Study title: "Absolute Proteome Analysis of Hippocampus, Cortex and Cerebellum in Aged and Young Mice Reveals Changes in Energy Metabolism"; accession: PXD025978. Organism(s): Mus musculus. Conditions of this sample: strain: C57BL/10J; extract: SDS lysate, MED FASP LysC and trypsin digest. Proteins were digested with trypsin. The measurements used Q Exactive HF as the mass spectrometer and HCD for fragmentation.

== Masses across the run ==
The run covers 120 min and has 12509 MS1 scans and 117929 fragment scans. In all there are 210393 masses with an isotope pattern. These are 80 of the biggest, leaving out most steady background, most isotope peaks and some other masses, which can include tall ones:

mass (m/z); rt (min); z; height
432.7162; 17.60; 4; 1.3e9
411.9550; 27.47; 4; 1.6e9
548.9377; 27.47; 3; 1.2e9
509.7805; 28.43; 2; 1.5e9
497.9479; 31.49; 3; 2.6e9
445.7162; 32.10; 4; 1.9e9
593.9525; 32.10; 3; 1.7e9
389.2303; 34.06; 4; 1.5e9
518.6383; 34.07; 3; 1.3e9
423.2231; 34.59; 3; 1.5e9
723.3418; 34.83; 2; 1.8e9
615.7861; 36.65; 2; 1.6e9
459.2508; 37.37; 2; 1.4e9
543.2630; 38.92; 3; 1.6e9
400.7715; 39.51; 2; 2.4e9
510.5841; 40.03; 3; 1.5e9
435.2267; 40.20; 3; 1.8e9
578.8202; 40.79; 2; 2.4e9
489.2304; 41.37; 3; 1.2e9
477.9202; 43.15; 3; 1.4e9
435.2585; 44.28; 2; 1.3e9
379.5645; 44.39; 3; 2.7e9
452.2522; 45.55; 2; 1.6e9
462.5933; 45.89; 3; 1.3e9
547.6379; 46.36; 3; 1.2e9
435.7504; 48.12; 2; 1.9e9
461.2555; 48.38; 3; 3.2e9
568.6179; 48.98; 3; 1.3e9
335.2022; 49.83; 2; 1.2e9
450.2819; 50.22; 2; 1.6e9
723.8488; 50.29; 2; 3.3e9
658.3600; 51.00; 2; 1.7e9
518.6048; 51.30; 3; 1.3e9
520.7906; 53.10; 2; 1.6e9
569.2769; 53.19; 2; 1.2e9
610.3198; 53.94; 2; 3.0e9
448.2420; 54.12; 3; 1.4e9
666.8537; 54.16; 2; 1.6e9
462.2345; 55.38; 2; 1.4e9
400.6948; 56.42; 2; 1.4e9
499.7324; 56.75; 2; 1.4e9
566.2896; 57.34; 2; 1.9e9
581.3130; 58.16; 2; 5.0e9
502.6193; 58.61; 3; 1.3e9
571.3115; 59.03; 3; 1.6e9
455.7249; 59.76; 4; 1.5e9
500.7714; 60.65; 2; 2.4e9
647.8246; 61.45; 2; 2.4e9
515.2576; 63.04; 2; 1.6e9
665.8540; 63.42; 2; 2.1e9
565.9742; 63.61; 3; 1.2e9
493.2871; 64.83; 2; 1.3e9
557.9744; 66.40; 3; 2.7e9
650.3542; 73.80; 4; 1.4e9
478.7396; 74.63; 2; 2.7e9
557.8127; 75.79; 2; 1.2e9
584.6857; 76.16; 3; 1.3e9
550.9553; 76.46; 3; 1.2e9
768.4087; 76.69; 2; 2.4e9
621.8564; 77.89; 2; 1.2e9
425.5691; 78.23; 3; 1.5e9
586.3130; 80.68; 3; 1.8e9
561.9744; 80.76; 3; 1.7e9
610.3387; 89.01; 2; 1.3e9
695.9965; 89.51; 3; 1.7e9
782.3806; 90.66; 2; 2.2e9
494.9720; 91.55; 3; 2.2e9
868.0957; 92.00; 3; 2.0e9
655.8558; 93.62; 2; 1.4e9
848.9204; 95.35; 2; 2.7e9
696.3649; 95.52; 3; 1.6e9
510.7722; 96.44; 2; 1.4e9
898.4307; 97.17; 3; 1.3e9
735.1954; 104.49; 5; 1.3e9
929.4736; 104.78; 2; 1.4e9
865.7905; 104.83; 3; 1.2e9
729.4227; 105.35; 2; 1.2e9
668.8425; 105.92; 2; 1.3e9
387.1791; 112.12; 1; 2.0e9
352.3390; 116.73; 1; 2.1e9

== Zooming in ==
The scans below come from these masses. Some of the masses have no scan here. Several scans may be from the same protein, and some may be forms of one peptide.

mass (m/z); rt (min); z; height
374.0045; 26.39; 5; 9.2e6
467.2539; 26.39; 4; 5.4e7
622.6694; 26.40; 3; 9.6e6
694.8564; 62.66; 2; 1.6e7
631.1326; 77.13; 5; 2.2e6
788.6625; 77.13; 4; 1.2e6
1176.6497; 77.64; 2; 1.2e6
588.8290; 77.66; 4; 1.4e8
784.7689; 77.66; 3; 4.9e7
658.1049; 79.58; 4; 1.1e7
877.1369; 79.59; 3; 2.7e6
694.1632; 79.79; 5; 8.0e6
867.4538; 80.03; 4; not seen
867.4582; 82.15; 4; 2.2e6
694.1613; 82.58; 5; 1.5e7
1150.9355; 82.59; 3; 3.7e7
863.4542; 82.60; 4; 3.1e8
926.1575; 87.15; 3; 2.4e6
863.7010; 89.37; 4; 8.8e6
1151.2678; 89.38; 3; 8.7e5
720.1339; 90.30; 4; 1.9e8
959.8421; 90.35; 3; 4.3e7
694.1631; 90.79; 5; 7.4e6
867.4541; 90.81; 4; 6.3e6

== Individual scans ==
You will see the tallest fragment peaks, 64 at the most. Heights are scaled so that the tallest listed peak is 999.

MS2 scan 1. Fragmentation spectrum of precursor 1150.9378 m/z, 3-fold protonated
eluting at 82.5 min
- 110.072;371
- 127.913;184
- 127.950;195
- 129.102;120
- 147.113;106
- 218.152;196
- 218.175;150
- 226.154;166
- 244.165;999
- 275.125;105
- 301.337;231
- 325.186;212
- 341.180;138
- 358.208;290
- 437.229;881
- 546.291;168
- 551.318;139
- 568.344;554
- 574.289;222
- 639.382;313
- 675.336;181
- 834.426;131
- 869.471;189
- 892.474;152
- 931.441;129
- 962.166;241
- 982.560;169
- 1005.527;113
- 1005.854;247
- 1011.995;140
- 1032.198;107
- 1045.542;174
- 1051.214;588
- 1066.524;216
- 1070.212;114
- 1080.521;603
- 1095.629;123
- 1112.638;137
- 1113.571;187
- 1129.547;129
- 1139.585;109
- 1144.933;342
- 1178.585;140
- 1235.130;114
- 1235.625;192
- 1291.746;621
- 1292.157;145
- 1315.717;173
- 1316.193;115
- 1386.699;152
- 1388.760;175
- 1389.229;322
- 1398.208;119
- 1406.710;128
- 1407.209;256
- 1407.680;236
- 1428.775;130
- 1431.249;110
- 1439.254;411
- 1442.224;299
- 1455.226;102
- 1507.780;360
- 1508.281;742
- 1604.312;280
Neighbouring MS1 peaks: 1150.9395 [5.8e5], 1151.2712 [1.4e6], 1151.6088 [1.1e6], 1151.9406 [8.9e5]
Candidate: IWHHTFYNELRVAPEEHPVLLTEAPLNPK, firm, 99%
Matched peaks: 244.165 -> y2, 437.229 -> b3, 1508.281 -> y26++ iso1, 1291.746 -> y12, 1080.521 -> b17++, 1051.214 -> y27+++, 568.344 -> y5, 1439.254 -> y25++, 110.072 -> imm. H, 1507.780 -> y26++, 1144.933 -> precursor-H2O+++, 639.382 -> y6, 1442.224 -> b24++, 358.208 -> y3, 1604.312 -> b27++, 1407.209 -> b23++ iso1, 1005.854 -> y26+++ iso1, 574.289 -> b4, 325.186 -> int(PLN), 1235.625 -> b20++ iso1, 869.471 -> y8, 675.336 -> b5, 982.560 -> y9, 546.291 -> a4, 226.154 -> y2-H2O, 892.474 -> y16++, 1011.995 -> b16++, 1178.585 -> b19++, 551.318 -> y5-NH3, 341.180 -> y3-NH3, 834.426 -> b13++, 1406.710 -> b23++, 1095.629 -> y10, 129.102 -> y1-H2O, 1398.208 -> b23-NH3++, 1235.130 -> b20++, 1005.527 -> y26+++, 147.113 -> y1, 275.125 -> int(HH)

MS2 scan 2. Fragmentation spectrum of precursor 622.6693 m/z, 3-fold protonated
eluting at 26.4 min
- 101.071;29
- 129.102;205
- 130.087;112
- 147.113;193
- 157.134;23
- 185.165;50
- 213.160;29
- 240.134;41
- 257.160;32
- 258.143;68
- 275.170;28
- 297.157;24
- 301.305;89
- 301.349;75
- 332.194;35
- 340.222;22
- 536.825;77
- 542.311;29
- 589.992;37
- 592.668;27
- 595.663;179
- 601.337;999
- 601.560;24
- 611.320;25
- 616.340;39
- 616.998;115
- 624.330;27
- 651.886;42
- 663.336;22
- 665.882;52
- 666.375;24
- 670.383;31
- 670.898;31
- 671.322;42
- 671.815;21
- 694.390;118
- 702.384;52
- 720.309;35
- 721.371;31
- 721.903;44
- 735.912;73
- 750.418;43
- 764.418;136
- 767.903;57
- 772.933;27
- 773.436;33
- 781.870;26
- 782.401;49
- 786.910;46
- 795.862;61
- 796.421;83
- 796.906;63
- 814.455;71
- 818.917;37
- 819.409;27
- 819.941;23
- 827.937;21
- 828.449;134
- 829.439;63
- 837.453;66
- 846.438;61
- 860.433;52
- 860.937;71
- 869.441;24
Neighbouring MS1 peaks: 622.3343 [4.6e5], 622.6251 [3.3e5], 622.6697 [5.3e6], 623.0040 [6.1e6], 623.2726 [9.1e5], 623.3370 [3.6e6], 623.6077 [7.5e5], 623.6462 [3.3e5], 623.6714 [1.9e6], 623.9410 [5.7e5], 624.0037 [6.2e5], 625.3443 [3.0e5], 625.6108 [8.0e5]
Candidate: IVGRPRHQGVMVGM(ox)GQK, good, 90%; alternatively IVGRPRHQGVM(ox)VGMGQK, speculative, 5%
The doubt is over which residue is modified.
Matched peaks (top candidate): 601.337 -> precursor-CH4SO+++, 129.102 -> y1-H2O, 147.113 -> y1, 694.390 -> b13++, 616.998 -> precursor-NH3+++, 130.087 -> y1-NH3, 796.421 -> b15++, 860.937 -> b16++ iso1, 258.143 -> y2-NH3, 767.903 -> b14++, 860.433 -> b16++, 665.882 -> b12++, 185.165 -> a2, 616.340 -> b11++, 818.917 -> y15-NH3++, 332.194 -> y3, 257.160 -> y2-H2O, 542.311 -> b10-NH3++, 213.160 -> b2, 101.071 -> imm. Q, 275.170 -> y2, 340.222 -> b6++

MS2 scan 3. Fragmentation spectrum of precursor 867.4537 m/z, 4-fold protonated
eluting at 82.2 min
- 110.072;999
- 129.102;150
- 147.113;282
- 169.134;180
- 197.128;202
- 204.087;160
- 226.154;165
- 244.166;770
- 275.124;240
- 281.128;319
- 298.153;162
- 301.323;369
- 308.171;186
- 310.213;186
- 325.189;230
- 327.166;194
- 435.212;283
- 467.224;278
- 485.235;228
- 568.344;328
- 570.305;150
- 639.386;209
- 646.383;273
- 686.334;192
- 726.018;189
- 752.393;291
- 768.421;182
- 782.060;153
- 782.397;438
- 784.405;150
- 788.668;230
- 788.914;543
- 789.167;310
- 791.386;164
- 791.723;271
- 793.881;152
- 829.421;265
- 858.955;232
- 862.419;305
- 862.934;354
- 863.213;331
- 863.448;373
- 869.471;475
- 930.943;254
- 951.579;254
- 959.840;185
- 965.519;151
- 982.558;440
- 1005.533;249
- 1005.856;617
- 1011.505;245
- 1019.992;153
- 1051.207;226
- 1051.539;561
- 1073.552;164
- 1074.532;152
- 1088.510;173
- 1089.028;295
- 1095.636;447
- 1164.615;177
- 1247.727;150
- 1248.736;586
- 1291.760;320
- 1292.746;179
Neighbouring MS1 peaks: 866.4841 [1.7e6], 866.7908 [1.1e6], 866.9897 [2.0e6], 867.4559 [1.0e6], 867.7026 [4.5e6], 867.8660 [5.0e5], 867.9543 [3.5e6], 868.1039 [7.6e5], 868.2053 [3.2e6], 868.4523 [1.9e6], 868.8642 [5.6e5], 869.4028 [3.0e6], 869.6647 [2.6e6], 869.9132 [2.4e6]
Candidate: unassigned

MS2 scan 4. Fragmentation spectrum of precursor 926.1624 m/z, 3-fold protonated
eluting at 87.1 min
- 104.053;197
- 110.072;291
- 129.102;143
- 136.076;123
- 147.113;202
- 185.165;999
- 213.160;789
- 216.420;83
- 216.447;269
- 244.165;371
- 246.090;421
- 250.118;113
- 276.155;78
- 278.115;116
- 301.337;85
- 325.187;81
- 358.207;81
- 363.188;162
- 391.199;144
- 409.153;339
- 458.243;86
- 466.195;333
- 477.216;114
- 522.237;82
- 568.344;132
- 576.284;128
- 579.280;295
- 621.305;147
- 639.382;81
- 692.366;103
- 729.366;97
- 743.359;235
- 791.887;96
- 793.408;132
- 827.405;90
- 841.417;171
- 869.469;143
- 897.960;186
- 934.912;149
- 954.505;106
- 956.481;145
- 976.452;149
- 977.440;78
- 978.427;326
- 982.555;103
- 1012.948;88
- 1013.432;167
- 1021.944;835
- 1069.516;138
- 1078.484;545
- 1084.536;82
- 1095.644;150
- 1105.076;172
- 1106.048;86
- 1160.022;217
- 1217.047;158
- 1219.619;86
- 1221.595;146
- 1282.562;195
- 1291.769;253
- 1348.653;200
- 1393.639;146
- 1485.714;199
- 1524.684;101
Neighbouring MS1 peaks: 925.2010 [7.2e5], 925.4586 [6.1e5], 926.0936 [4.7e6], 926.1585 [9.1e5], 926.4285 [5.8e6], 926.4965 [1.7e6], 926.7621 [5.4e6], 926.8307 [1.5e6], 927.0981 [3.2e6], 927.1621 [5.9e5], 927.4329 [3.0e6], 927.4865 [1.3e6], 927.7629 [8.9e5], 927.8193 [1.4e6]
Against scan 1, this peptide measures about 674.33 Da lighter. The peaks in common include that scan's y2, y3, y5, y6, y8, y9, y10 and y12. Moved by the same mass, divided by the ion's charge: that scan's b17++ to 743.359 (b12++ here), b19++ to 841.417 (b14++ here), b20++ to 897.960 (b15++ here), b24++ to 1105.076 (b19++ here).
Candidate: FYNELRVAPEEHPVLLTEAPLNPK, firm, 99%
Matched peaks: 244.165 -> y2, 110.072 -> imm. H, 1291.769 -> y12, 743.359 -> b12++, 147.113 -> y1, 1348.653 -> b11, 1485.714 -> b12, 897.960 -> b15++, 1105.076 -> b19++, 841.417 -> b14++, 1095.644 -> y10, 129.102 -> y1-H2O, 869.469 -> y8, 568.344 -> y5, 136.076 -> imm. Y, 954.505 -> b16++, 982.555 -> y9, 791.887 -> b13++, 1219.619 -> b10, 325.187 -> int(PLN), 358.207 -> y3, 639.382 -> y6

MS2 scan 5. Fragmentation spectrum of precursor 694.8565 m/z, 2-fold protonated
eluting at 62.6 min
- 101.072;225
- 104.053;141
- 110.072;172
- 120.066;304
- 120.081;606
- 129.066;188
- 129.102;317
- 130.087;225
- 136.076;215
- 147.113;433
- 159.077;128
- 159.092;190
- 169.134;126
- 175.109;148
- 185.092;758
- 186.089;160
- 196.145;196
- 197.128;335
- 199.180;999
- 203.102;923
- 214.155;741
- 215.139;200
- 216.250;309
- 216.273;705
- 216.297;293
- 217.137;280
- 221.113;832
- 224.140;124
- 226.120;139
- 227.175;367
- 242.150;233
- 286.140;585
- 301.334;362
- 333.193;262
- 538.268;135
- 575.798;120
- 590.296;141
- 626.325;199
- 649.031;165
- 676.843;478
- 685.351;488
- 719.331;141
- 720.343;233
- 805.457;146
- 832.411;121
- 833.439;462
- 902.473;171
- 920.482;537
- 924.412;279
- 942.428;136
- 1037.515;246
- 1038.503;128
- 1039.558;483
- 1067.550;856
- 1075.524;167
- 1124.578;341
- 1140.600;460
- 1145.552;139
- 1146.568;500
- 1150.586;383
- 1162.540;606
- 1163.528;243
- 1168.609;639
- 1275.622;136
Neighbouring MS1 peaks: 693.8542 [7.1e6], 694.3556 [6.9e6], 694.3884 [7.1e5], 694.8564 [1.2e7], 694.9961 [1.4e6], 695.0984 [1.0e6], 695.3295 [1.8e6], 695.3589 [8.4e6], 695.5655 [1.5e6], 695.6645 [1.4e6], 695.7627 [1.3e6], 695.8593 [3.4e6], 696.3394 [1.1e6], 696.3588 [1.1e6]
Candidate: ILTERGYSFTTT, firm, 99%
Matched peaks: 199.180 -> a2, 203.102 -> y2-H2O, 1067.550 -> b9, 221.113 -> y2, 1168.609 -> b10, 120.081 -> imm. F, 1162.540 -> y10, 920.482 -> b8, 1039.558 -> a9, 833.439 -> b7, 1140.600 -> a10, 1150.586 -> b10-H2O, 227.175 -> b2, 120.066 -> y1, 136.076 -> imm. Y, 626.325 -> b11-H2O++, 902.473 -> b8-H2O, 805.457 -> a7, 719.331 -> y6, 1275.622 -> y11, 575.798 -> b10-H2O++

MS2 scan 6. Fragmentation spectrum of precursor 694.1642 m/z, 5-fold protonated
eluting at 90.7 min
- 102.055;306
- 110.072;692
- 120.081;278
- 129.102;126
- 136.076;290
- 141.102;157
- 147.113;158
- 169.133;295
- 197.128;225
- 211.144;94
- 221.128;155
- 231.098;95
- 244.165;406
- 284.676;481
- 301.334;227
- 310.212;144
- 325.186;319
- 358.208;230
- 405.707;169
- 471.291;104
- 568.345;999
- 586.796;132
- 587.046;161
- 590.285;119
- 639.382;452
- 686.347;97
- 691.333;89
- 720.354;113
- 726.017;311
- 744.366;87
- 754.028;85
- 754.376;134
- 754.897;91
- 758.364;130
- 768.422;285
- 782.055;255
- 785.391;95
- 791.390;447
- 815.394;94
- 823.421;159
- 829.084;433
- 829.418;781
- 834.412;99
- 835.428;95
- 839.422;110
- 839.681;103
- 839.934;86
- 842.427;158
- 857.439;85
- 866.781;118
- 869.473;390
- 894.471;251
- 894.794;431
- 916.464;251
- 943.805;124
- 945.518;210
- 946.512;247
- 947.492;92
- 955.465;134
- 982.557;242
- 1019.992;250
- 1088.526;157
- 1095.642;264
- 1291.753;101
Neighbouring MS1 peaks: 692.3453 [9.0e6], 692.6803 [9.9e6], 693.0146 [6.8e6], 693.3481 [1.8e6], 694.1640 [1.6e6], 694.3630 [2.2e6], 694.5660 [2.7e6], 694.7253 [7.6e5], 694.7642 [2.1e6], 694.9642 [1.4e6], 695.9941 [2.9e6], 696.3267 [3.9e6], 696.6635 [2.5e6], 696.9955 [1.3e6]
Candidate: IW(ox)HHTFYNELRVAPEEHPVLLTEAPLNPK, tentative, 45%; alternatively IWH(ox)HTFYNELRVAPEEHPVLLTEAPLNPK, speculative, 15%; alternatively IWHH(ox)TFYNELRVAPEEHPVLLTEAPLNPK, speculative, 15%; alternatively none of these, speculative, 25%
The doubt is over which residue is modified.
Matched peaks (top candidate): 568.345 -> y5, 829.418 -> b20+++ iso1, 110.072 -> imm. H, 284.676 -> y5++, 639.382 -> y6, 791.390 -> b19+++, 829.084 -> b20+++, 244.165 -> y2, 869.473 -> y8, 325.186 -> int(PLN), 726.017 -> b17+++, 102.055 -> imm. E, 169.133 -> int(PV-CO), 136.076 -> imm. Y, 768.422 -> y7, 120.081 -> imm. F, 1095.642 -> y10, 1019.992 -> b16++, 982.557 -> y9, 358.208 -> y3, 197.128 -> int(PV), 147.113 -> y1, 842.427 -> b13++, 1088.526 -> b17++, 310.212 -> int(PVL), 955.465 -> b15++, 758.364 -> b18+++, 129.102 -> y1-H2O, 590.285 -> b4, 866.781 -> b21+++, 471.291 -> y4, 1291.753 -> y12, 231.098 -> int(TE), 211.144 -> int(PL), 691.333 -> b5

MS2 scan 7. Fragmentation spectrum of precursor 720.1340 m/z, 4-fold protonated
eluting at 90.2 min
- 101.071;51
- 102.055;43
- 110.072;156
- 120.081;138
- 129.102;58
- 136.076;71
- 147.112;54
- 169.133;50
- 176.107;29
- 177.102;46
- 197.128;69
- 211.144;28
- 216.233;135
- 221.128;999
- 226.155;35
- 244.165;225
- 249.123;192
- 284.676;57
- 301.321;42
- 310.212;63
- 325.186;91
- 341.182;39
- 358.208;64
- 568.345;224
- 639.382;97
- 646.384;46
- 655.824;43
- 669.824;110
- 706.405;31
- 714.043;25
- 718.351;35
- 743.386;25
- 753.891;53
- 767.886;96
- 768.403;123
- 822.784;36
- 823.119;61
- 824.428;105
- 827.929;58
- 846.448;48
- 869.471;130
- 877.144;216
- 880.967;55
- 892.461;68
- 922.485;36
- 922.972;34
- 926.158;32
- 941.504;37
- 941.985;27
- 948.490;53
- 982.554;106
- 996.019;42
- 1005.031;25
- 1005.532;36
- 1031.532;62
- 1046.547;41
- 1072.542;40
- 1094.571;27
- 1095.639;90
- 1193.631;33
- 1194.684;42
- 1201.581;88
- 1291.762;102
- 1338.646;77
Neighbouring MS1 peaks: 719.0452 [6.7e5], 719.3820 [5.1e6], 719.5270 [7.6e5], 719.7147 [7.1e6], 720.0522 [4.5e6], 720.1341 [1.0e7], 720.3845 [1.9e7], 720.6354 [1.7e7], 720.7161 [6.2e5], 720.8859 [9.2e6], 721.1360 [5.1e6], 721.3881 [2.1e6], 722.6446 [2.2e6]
Relative to scan 4, this peptide measures about 101.04 Da heavier. Shared peaks include scan 4's y2, y3, y5, y6, y8, y9, y10 and y12. Moved by the same mass, divided by the ion's charge: scan 4's b15++ to 948.490 (b16++ here), b16++ to 1005.031 (b17++ here).
Candidate: TFYNELRVAPEEHPVLLTEAPLNPK, firm, 99%
Matched peaks: 221.128 -> a2, 244.165 -> y2, 568.345 -> y5, 877.144 -> y23+++, 249.123 -> b2, 110.072 -> imm. H, 120.081 -> imm. F, 869.471 -> y8, 982.554 -> y9, 1291.762 -> y12, 639.382 -> y6, 325.186 -> int(PLN), 1095.639 -> y10, 136.076 -> imm. Y, 197.128 -> int(PV), 358.208 -> y3, 310.212 -> int(PVL), 823.119 -> y22+++ iso1, 129.102 -> y1-H2O, 284.676 -> y5++, 147.112 -> y1, 948.490 -> b16++, 169.133 -> int(PV-CO), 646.384 -> y12++, 102.055 -> imm. E, 996.019 -> b17-H2O++, 1046.547 -> b18-H2O++, 341.182 -> y3-NH3, 1005.532 -> b17++ iso1, 822.784 -> y22+++, 226.155 -> y2-H2O, 926.158 -> y24+++, 706.405 -> y13-NH3++, 211.144 -> int(PL), 1094.571 -> b9, 1005.031 -> b17++

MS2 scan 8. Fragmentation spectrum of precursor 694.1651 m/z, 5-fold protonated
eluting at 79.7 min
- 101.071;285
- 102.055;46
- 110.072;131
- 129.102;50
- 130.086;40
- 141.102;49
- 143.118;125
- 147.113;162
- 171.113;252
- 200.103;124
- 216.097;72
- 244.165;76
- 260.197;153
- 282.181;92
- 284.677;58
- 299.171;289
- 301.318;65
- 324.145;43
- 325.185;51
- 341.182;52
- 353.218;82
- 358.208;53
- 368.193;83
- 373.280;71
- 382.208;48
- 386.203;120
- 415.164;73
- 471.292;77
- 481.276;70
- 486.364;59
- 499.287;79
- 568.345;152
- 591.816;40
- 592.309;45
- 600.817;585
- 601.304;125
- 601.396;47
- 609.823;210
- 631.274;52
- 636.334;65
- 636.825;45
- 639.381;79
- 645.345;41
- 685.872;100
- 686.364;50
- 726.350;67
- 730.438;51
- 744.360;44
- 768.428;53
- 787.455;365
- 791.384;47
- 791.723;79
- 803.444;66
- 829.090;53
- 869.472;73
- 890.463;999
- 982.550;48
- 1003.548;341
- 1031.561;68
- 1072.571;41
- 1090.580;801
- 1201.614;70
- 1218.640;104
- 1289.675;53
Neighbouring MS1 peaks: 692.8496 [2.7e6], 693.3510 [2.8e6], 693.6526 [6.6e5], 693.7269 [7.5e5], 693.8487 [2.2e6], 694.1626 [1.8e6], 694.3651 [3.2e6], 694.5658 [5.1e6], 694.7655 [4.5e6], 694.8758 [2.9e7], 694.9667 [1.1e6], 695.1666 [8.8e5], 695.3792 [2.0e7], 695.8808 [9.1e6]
Candidate: no reliable match

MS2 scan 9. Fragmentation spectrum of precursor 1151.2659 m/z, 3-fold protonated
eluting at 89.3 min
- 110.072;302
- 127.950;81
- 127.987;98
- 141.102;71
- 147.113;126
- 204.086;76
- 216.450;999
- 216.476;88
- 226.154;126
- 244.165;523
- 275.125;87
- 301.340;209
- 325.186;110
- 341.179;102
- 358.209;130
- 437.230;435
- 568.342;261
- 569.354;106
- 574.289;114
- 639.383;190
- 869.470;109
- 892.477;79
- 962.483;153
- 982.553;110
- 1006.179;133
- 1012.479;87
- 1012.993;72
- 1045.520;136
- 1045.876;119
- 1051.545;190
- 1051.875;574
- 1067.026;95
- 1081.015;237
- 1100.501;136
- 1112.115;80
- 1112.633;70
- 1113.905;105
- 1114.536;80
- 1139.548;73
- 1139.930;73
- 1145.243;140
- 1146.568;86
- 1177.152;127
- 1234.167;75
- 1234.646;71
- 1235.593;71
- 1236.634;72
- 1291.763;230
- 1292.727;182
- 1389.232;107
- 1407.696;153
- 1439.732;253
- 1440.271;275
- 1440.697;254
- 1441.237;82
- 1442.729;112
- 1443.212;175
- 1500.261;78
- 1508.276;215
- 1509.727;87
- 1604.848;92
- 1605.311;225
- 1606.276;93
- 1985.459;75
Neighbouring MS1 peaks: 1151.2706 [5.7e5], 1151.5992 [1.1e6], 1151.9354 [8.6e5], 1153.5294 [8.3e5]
Compared with scan 1, this peptide measures about 0.98 Da heavier. Shared peaks include that scan's y2, y3, y5, y6, y8, y9, y12 and y16++. Moved by the same mass, divided by the ion's charge: scan 1's b16++ to 1012.479, b17++ to 1081.015, b24++ to 1442.729, y25++ to 1439.732, y26++ to 1508.276.
Candidate: IWHHTFYN(deam)ELRVAPEEHPVLLTEAPLNPK, good, 95%
Matched peaks: 1051.875 -> y27+++ iso1, 244.165 -> y2, 437.230 -> b3, 110.072 -> imm. H, 568.342 -> y5, 1439.732 -> y25++, 1081.015 -> b17++, 1291.763 -> y12, 1508.276 -> y26++, 1051.545 -> y27+++, 639.383 -> y6, 1145.243 -> precursor-H2O+++, 1100.501 -> b8, 358.209 -> y3, 226.154 -> y2-H2O, 147.113 -> y1, 574.289 -> b4, 1442.729 -> b24++, 325.186 -> int(PLN), 982.553 -> y9, 869.470 -> y8, 1389.232 -> y24++, 341.179 -> y3-NH3, 275.125 -> int(HH), 1012.479 -> b16++, 1112.115 -> y20++, 892.477 -> y16++, 1234.167 -> y22++

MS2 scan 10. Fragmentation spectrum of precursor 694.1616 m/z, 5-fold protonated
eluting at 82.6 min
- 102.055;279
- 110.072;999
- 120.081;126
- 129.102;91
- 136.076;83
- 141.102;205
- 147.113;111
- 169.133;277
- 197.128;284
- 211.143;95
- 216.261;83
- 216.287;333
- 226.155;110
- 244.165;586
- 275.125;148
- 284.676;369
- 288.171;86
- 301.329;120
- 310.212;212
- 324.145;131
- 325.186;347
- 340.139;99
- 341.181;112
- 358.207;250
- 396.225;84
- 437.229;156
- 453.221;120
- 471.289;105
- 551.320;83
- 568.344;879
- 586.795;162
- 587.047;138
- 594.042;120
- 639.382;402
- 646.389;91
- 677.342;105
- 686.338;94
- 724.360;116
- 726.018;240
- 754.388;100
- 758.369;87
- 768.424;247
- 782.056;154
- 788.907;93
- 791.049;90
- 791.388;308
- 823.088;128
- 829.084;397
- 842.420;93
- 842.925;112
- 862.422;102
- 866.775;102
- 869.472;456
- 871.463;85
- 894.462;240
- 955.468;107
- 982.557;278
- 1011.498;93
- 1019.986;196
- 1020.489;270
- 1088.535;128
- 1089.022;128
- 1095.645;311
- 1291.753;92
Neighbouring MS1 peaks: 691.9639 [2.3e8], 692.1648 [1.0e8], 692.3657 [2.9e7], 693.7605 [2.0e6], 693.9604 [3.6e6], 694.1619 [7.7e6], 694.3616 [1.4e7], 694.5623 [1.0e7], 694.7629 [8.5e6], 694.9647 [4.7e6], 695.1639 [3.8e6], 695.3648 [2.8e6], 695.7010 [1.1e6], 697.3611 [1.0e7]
Candidate: IW(ox)HHTFYNELRVAPEEHPVLLTEAPLNPK, speculative, 35%; alternatively IWHH(ox)TFYNELRVAPEEHPVLLTEAPLNPK, speculative, 20%; alternatively IWH(ox)HTFYNELRVAPEEHPVLLTEAPLNPK, speculative, 10%; alternatively none of these, speculative, 35%
The doubt is over which residue is modified.
Matched peaks (top candidate): 110.072 -> imm. H, 568.344 -> y5, 244.165 -> y2, 869.472 -> y8, 639.382 -> y6, 829.084 -> b20+++, 284.676 -> y5++, 325.186 -> int(PLN), 1095.645 -> y10, 791.388 -> b19+++, 197.128 -> int(PV), 102.055 -> imm. E, 982.557 -> y9, 169.133 -> int(PV-CO), 1020.489 -> b16++ iso1, 358.207 -> y3, 768.424 -> y7, 726.018 -> b17+++, 310.212 -> int(PVL), 1019.986 -> b16++, 275.125 -> int(HH), 1088.535 -> b17++, 120.081 -> imm. F, 453.221 -> b3, 341.181 -> y3-NH3, 842.925 -> b13++ iso1, 147.113 -> y1, 226.155 -> y2-H2O, 955.468 -> b15++, 471.289 -> y4, 866.775 -> b21+++, 340.139 -> int(W(ox)H), 211.143 -> int(PL), 842.420 -> b13++, 1291.753 -> y12, 129.102 -> y1-H2O, 646.389 -> y12++, 758.369 -> b18+++, 288.171 -> a2, 396.225 -> int(APLN), 551.320 -> y5-NH3, 136.076 -> imm. Y

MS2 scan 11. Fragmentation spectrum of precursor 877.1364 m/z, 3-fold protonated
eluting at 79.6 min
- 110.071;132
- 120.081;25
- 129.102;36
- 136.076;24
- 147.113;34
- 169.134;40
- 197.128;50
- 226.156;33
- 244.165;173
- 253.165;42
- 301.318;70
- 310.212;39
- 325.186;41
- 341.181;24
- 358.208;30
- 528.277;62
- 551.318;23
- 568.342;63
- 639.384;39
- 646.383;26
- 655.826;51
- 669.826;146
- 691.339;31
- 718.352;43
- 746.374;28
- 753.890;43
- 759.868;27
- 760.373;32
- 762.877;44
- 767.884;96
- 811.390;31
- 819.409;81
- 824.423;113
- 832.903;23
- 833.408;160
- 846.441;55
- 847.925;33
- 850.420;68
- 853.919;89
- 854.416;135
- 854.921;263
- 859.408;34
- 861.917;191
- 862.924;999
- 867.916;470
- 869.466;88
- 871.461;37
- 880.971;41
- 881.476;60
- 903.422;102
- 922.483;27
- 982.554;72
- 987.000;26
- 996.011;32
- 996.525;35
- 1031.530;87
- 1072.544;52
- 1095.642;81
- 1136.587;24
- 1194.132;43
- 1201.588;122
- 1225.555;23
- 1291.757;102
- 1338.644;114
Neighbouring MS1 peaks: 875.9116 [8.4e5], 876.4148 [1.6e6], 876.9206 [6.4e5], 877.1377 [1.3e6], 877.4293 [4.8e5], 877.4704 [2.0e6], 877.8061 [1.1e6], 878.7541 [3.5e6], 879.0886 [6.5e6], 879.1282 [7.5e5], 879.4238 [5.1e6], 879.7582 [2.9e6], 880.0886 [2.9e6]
Relative to scan 4, this peptide measures about 147.08 Da lighter. The peaks in common include that scan's y2, y3, y5, y6, y8, y9, y10 and y12. Moved by the same mass, divided by the ion's charge: scan 4's b10 to 1072.544 (b9 here), b11 to 1201.588 (b10 here), b12 to 1338.644 (b11 here), b12++ to 669.826 (b11++ here), b13++ to 718.352 (b12++ here).
Candidate: YNELRVAPEEHPVLLTEAPLNPK, firm, 99%
Matched peaks: 244.165 -> y2, 669.826 -> b11++, 110.071 -> imm. H, 1201.588 -> b10, 1338.644 -> b11, 824.423 -> b14++, 1291.757 -> y12, 767.884 -> b13++, 869.466 -> y8, 1031.530 -> b18++, 1095.642 -> y10, 982.554 -> y9, 568.342 -> y5, 881.476 -> b15++ iso1, 846.441 -> b7, 1072.544 -> b9, 718.352 -> b12++, 325.186 -> int(PLN), 880.971 -> b15++, 639.384 -> y6, 310.212 -> int(PVL), 871.461 -> precursor-NH3+++, 129.102 -> y1-H2O, 147.113 -> y1, 226.156 -> y2-H2O, 996.011 -> b17++, 358.208 -> y3, 922.483 -> b16-H2O++, 646.383 -> y12++, 987.000 -> b17-H2O++, 341.181 -> y3-NH3, 1136.587 -> b20++, 136.076 -> imm. Y, 551.318 -> y5-NH3

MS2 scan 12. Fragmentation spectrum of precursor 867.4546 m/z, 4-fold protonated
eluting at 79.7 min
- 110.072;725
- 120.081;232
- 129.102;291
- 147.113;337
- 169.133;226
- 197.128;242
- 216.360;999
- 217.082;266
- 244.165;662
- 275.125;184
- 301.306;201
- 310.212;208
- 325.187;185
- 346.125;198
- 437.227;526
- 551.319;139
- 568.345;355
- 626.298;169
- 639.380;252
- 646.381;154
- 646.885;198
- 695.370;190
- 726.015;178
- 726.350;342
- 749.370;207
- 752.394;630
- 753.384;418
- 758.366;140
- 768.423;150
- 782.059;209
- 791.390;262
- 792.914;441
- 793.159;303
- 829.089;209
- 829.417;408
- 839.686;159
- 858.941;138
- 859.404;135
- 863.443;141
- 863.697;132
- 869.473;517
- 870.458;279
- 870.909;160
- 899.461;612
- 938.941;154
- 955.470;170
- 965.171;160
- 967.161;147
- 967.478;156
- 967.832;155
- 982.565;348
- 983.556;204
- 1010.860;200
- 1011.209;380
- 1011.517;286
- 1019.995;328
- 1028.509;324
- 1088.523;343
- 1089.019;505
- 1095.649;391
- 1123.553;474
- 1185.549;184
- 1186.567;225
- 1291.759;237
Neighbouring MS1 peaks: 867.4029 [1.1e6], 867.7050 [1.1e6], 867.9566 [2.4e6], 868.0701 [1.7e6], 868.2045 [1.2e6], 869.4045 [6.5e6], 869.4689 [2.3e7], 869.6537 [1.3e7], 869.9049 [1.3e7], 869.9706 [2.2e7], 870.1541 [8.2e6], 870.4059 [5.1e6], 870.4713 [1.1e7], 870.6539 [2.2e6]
Compared with scan 1, the neutral mass is about 16.00 Da heavier. Shared peaks include that scan's y1, y2, y5, y6, y8, y9, y10 and y12. Moved by the same mass, divided by the ion's charge: that scan's b16++ to 1019.995, b17++ to 1088.523, b19++ to 1186.567, y26+++ to 1010.860.
Candidate: IWHHTFYNELRVAP(ox)EEHPVLLTEAPLNPK, tentative, 50%; alternatively IWHH(ox)TFYNELRVAPEEHPVLLTEAPLNPK, speculative, 10%; alternatively none of these, tentative, 40%
The doubt is over which residue is modified.
Matched peaks (top candidate): 110.072 -> imm. H, 244.165 -> y2, 437.227 -> b3, 869.473 -> y8, 1089.019 -> b17++ iso1, 829.417 -> b20+++ iso1, 1095.649 -> y10, 568.345 -> y5, 982.565 -> y9, 1088.523 -> b17++, 726.350 -> b17+++ iso1, 147.113 -> y1, 1019.995 -> b16++, 129.102 -> y1-H2O, 791.390 -> b19+++, 639.380 -> y6, 197.128 -> int(PV), 1291.759 -> y12, 120.081 -> imm. F, 169.133 -> int(PV-CO), 1186.567 -> b19++, 829.089 -> b20+++, 310.212 -> int(PVL), 749.370 -> b11++, 1010.860 -> y26+++, 646.885 -> y12++ iso1, 325.187 -> int(PLN), 275.125 -> int(HH), 726.015 -> b17+++, 955.470 -> b15++, 965.171 -> y25+++, 646.381 -> y12++, 768.423 -> y7, 967.161 -> b24+++, 758.366 -> b18+++, 551.319 -> y5-NH3

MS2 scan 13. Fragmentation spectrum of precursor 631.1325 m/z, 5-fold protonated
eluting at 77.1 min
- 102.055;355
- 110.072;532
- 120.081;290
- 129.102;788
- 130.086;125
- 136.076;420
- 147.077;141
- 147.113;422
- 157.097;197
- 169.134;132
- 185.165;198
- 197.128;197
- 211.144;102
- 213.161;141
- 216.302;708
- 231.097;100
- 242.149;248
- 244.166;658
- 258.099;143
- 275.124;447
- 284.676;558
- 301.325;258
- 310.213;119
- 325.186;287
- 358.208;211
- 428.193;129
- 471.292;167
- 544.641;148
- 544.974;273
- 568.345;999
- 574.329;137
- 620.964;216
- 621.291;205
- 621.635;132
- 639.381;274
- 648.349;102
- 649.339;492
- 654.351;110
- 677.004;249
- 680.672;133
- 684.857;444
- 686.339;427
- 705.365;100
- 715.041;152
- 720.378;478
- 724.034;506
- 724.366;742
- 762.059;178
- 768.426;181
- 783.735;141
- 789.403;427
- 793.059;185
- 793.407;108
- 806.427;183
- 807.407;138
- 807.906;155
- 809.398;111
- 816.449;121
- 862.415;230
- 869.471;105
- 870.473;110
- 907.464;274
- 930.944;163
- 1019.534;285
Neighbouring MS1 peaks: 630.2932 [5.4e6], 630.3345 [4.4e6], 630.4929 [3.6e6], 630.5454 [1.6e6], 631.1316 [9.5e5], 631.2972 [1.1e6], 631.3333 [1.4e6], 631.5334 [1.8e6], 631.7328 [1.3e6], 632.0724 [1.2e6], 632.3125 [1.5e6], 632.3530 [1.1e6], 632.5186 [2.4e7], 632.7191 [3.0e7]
Compared with scan 7, this peptide measures about 274.12 Da heavier. Shared peaks include scan 7's y1, y2, y3, y5, y5++, y6 and y8.
Candidate: HHTFYNELRVAPEEHPVLLTEAPLNPK, firm, 99%
Matched peaks: 568.345 -> y5, 129.102 -> y1-H2O, 724.366 -> b12-H2O++, 244.166 -> y2, 284.676 -> y5++, 110.072 -> imm. H, 724.034 -> b18+++, 275.124 -> b2, 686.339 -> b17+++, 147.113 -> y1, 136.076 -> imm. Y, 102.055 -> imm. E, 120.081 -> imm. F, 325.186 -> int(PLN), 639.381 -> y6, 862.415 -> b14++, 620.964 -> b15+++, 358.208 -> y3, 185.165 -> int(VL-CO), 197.128 -> int(PV), 768.426 -> y7, 471.292 -> y4, 930.944 -> b15++, 213.161 -> int(VL), 169.134 -> int(PV-CO), 130.086 -> y1-NH3, 310.213 -> int(PVL), 870.473 -> y8 iso1, 869.471 -> y8, 211.144 -> int(PL), 231.097 -> int(TE)

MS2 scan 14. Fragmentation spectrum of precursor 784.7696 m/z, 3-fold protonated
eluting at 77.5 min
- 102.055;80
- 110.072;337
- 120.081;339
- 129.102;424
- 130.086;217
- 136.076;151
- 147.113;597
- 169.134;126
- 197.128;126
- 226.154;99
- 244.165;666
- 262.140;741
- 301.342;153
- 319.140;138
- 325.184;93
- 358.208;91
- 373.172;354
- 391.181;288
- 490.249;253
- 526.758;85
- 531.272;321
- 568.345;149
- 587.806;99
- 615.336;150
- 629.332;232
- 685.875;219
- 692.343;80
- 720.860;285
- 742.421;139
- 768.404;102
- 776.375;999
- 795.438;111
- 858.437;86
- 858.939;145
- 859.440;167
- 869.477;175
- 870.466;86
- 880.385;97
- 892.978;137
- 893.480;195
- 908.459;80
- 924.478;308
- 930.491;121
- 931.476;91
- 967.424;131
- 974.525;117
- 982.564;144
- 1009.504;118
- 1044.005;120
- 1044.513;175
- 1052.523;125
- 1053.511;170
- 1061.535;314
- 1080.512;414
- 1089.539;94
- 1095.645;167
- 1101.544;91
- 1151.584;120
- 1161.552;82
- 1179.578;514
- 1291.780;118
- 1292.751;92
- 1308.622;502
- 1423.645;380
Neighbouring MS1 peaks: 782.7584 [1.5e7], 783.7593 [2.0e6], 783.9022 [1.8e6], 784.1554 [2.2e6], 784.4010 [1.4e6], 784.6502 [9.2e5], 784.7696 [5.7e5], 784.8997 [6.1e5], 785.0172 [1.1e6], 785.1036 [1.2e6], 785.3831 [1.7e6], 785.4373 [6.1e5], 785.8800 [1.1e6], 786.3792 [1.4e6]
Against scan 11, the neutral mass is about 277.10 Da lighter. Shared peaks include that scan's y1, y2, y3, y5, y8, y9, y10 and y12. Shifted by that mass, divided by the ion's charge: that scan's b9 to 795.438 (b7 here), b10 to 924.478 (b8 here), b11 to 1061.535 (b9 here), b11++ to 531.272 (b9++ here), b13++ to 629.332 (b11++ here).
Candidate: ELRVAPEEHPVLLTEAPLNPK, firm, 99%
Matched peaks: 244.165 -> y2, 147.113 -> y1, 129.102 -> y1-H2O, 110.072 -> imm. H, 531.272 -> b9++, 1061.535 -> b9, 924.478 -> b8, 629.332 -> b11++, 685.875 -> b12++, 130.086 -> y1-NH3, 893.480 -> b16++ iso1, 1044.513 -> b9-NH3, 869.477 -> y8, 1095.645 -> y10, 568.345 -> y5, 982.564 -> y9, 742.421 -> b13++, 892.978 -> b16++, 1291.780 -> y12, 795.438 -> b7, 226.154 -> y2-H2O, 325.184 -> b6-NH3++, 358.208 -> y3, 102.055 -> a1

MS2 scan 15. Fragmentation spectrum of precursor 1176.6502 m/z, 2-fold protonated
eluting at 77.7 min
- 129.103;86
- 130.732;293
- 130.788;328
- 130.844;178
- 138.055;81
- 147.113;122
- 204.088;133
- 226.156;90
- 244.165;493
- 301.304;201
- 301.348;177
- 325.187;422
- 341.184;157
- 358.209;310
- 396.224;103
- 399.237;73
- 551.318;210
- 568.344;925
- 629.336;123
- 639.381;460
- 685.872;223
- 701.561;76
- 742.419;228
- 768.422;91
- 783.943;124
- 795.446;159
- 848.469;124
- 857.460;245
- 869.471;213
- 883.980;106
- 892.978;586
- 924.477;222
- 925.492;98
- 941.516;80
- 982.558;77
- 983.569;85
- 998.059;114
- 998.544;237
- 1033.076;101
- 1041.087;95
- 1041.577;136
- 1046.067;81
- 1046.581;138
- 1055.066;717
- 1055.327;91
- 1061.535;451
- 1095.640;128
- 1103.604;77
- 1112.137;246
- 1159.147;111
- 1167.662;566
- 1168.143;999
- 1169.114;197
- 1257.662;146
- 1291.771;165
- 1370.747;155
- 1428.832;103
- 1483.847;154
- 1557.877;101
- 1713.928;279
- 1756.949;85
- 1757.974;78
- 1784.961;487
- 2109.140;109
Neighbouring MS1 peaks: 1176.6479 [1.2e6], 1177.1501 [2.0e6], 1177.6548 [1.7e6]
The same neutral mass as scan 14, in a different charge state and at about the same time. Shared peaks include scan 14's y1, y2, y3, y5, y8, y9, y10 and y12.
Candidate: ELRVAPEEHPVLLTEAPLNPK, firm, 98%
Matched peaks: 1168.143 -> precursor-NH3++, 568.344 -> y5, 1055.066 -> b19++, 892.978 -> b16++, 1167.662 -> precursor-H2O++, 244.165 -> y2, 1784.961 -> b16, 639.381 -> y6, 1061.535 -> b9, 325.187 -> int(PLN), 358.209 -> y3, 1713.928 -> b15, 1112.137 -> y20++, 857.460 -> b15++, 742.419 -> b13++, 685.872 -> b12++, 924.477 -> b8, 869.471 -> y8, 551.318 -> y5-NH3, 1291.771 -> y12, 795.446 -> b7, 341.184 -> y3-NH3, 1370.747 -> b12, 1483.847 -> b13, 1257.662 -> b11, 1046.581 -> y19-H2O++, 1095.640 -> y10, 783.943 -> b14-H2O++, 848.469 -> b15-H2O++, 629.336 -> b11++, 147.113 -> y1, 998.059 -> b18++, 2109.140 -> b19, 883.980 -> b16-H2O++, 396.224 -> int(APLN), 1428.832 -> y13, 1557.877 -> y14, 768.422 -> y7, 226.156 -> y2-H2O, 129.103 -> y1-H2O, 983.569 -> y9 iso1, 1046.067 -> b19-H2O++, 941.516 -> b17++, 982.558 -> y9, 1103.604 -> b20++, 399.237 -> b3

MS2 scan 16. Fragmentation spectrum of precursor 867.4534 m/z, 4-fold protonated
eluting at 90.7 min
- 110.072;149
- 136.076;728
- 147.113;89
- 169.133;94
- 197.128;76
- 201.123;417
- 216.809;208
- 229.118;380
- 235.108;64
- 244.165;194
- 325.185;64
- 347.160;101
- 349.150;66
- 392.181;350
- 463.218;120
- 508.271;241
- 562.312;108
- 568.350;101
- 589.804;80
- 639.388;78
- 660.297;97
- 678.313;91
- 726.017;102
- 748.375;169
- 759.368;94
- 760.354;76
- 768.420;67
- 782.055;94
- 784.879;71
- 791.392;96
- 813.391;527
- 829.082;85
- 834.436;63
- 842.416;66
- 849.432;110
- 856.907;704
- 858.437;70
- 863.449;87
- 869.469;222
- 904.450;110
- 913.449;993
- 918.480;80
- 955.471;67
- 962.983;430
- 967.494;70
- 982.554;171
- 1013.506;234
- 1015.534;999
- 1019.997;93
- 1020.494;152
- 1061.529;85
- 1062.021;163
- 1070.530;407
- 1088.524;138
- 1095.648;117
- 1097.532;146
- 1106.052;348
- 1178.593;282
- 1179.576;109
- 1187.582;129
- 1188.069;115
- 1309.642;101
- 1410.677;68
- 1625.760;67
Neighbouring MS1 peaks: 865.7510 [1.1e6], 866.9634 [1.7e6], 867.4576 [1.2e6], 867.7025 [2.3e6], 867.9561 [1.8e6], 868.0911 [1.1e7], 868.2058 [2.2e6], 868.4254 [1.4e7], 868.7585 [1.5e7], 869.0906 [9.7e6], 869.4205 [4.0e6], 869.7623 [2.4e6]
Candidate: IW(ox)HHTFYNELRVAPEEHPVLLTEAPLNPK, speculative, 20%; alternatively IWH(ox)HTFYNELRVAPEEHPVLLTEAPLNPK, speculative, 5%; alternatively IWHH(ox)TFYNELRVAPEEHPVLLTEAPLNPK, speculative, 5%; alternatively IWHHTFYNELRVAP(ox)EEHPVLLTEAPLNPK, speculative, 5%; alternatively none of these, fair, 65%
The doubt is over which residue is modified.
Matched peaks (top candidate): 136.076 -> imm. Y, 869.469 -> y8, 244.165 -> y2, 982.554 -> y9, 748.375 -> b11-H2O++, 1020.494 -> b16++ iso1, 110.072 -> imm. H, 1088.524 -> b17++, 1095.648 -> y10, 726.017 -> b17+++, 568.350 -> y5, 791.392 -> b19+++, 1019.997 -> b16++, 147.113 -> y1, 829.082 -> b20+++, 639.388 -> y6, 955.471 -> b15++, 768.420 -> y7, 842.416 -> b13++, 325.185 -> int(PLN)

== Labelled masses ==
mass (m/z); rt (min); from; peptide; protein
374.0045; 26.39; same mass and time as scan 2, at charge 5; IVGRPRHQGVMVGM(ox)GQK (site uncertain); Actb (or a close relative)
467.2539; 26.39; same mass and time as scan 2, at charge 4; IVGRPRHQGVMVGM(ox)GQK (site uncertain); Actb (or a close relative)
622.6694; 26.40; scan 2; IVGRPRHQGVMVGM(ox)GQK (site uncertain); Actb (or a close relative)
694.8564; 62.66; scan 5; ILTERGYSFTTT; Actb (or a close relative)
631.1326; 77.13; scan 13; HHTFYNELRVAPEEHPVLLTEAPLNPK; Actb (or a close relative)
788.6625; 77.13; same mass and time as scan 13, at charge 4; HHTFYNELRVAPEEHPVLLTEAPLNPK; Actb (or a close relative)
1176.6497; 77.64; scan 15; ELRVAPEEHPVLLTEAPLNPK; Actb (or a close relative)
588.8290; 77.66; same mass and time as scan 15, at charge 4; ELRVAPEEHPVLLTEAPLNPK; Actb (or a close relative)
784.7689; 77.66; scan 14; ELRVAPEEHPVLLTEAPLNPK; Actb (or a close relative)
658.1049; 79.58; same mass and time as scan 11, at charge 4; YNELRVAPEEHPVLLTEAPLNPK; Actb (or a close relative)
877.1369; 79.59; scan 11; YNELRVAPEEHPVLLTEAPLNPK; Actb (or a close relative)
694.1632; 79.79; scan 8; no label; -
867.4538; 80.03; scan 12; IWHHTFYNELRVAP(ox)EEHPVLLTEAPLNPK (uncertain); Actb (or a close relative), if the peptide is right
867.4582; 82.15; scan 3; no label; -
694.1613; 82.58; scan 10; IW(ox)HHTFYNELRVAPEEHPVLLTEAPLNPK (only a guess); Actb (or a close relative), if the peptide is right
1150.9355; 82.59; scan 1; IWHHTFYNELRVAPEEHPVLLTEAPLNPK; Actb (or a close relative)
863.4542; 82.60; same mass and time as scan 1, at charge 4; IWHHTFYNELRVAPEEHPVLLTEAPLNPK; Actb (or a close relative)
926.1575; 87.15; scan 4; FYNELRVAPEEHPVLLTEAPLNPK; Actb (or a close relative)
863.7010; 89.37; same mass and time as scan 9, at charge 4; IWHHTFYN(deam)ELRVAPEEHPVLLTEAPLNPK; Actb (or a close relative)
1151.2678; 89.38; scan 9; IWHHTFYN(deam)ELRVAPEEHPVLLTEAPLNPK; Actb (or a close relative)
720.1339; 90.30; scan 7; TFYNELRVAPEEHPVLLTEAPLNPK; Actb (or a close relative)
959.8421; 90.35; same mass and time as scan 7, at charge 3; TFYNELRVAPEEHPVLLTEAPLNPK; Actb (or a close relative)
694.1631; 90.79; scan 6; IW(ox)HHTFYNELRVAPEEHPVLLTEAPLNPK (only a guess); Actb (or a close relative), if the peptide is right
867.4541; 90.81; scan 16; IW(ox)HHTFYNELRVAPEEHPVLLTEAPLNPK (only a guess); Actb (or a close relative), if the peptide is right

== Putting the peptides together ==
- Scans 1, 2, 4, 5, 7, 9, 11, 13, 14 and 15: 8 peptides of Actin, cytoplasmic 1 (Actb, P60710). These scans cover residues 34-50, 85-113 and 192-203 of its 375 residues. Each could also come from a close relative. Scans 6, 10, 12 and 16 may belong here too.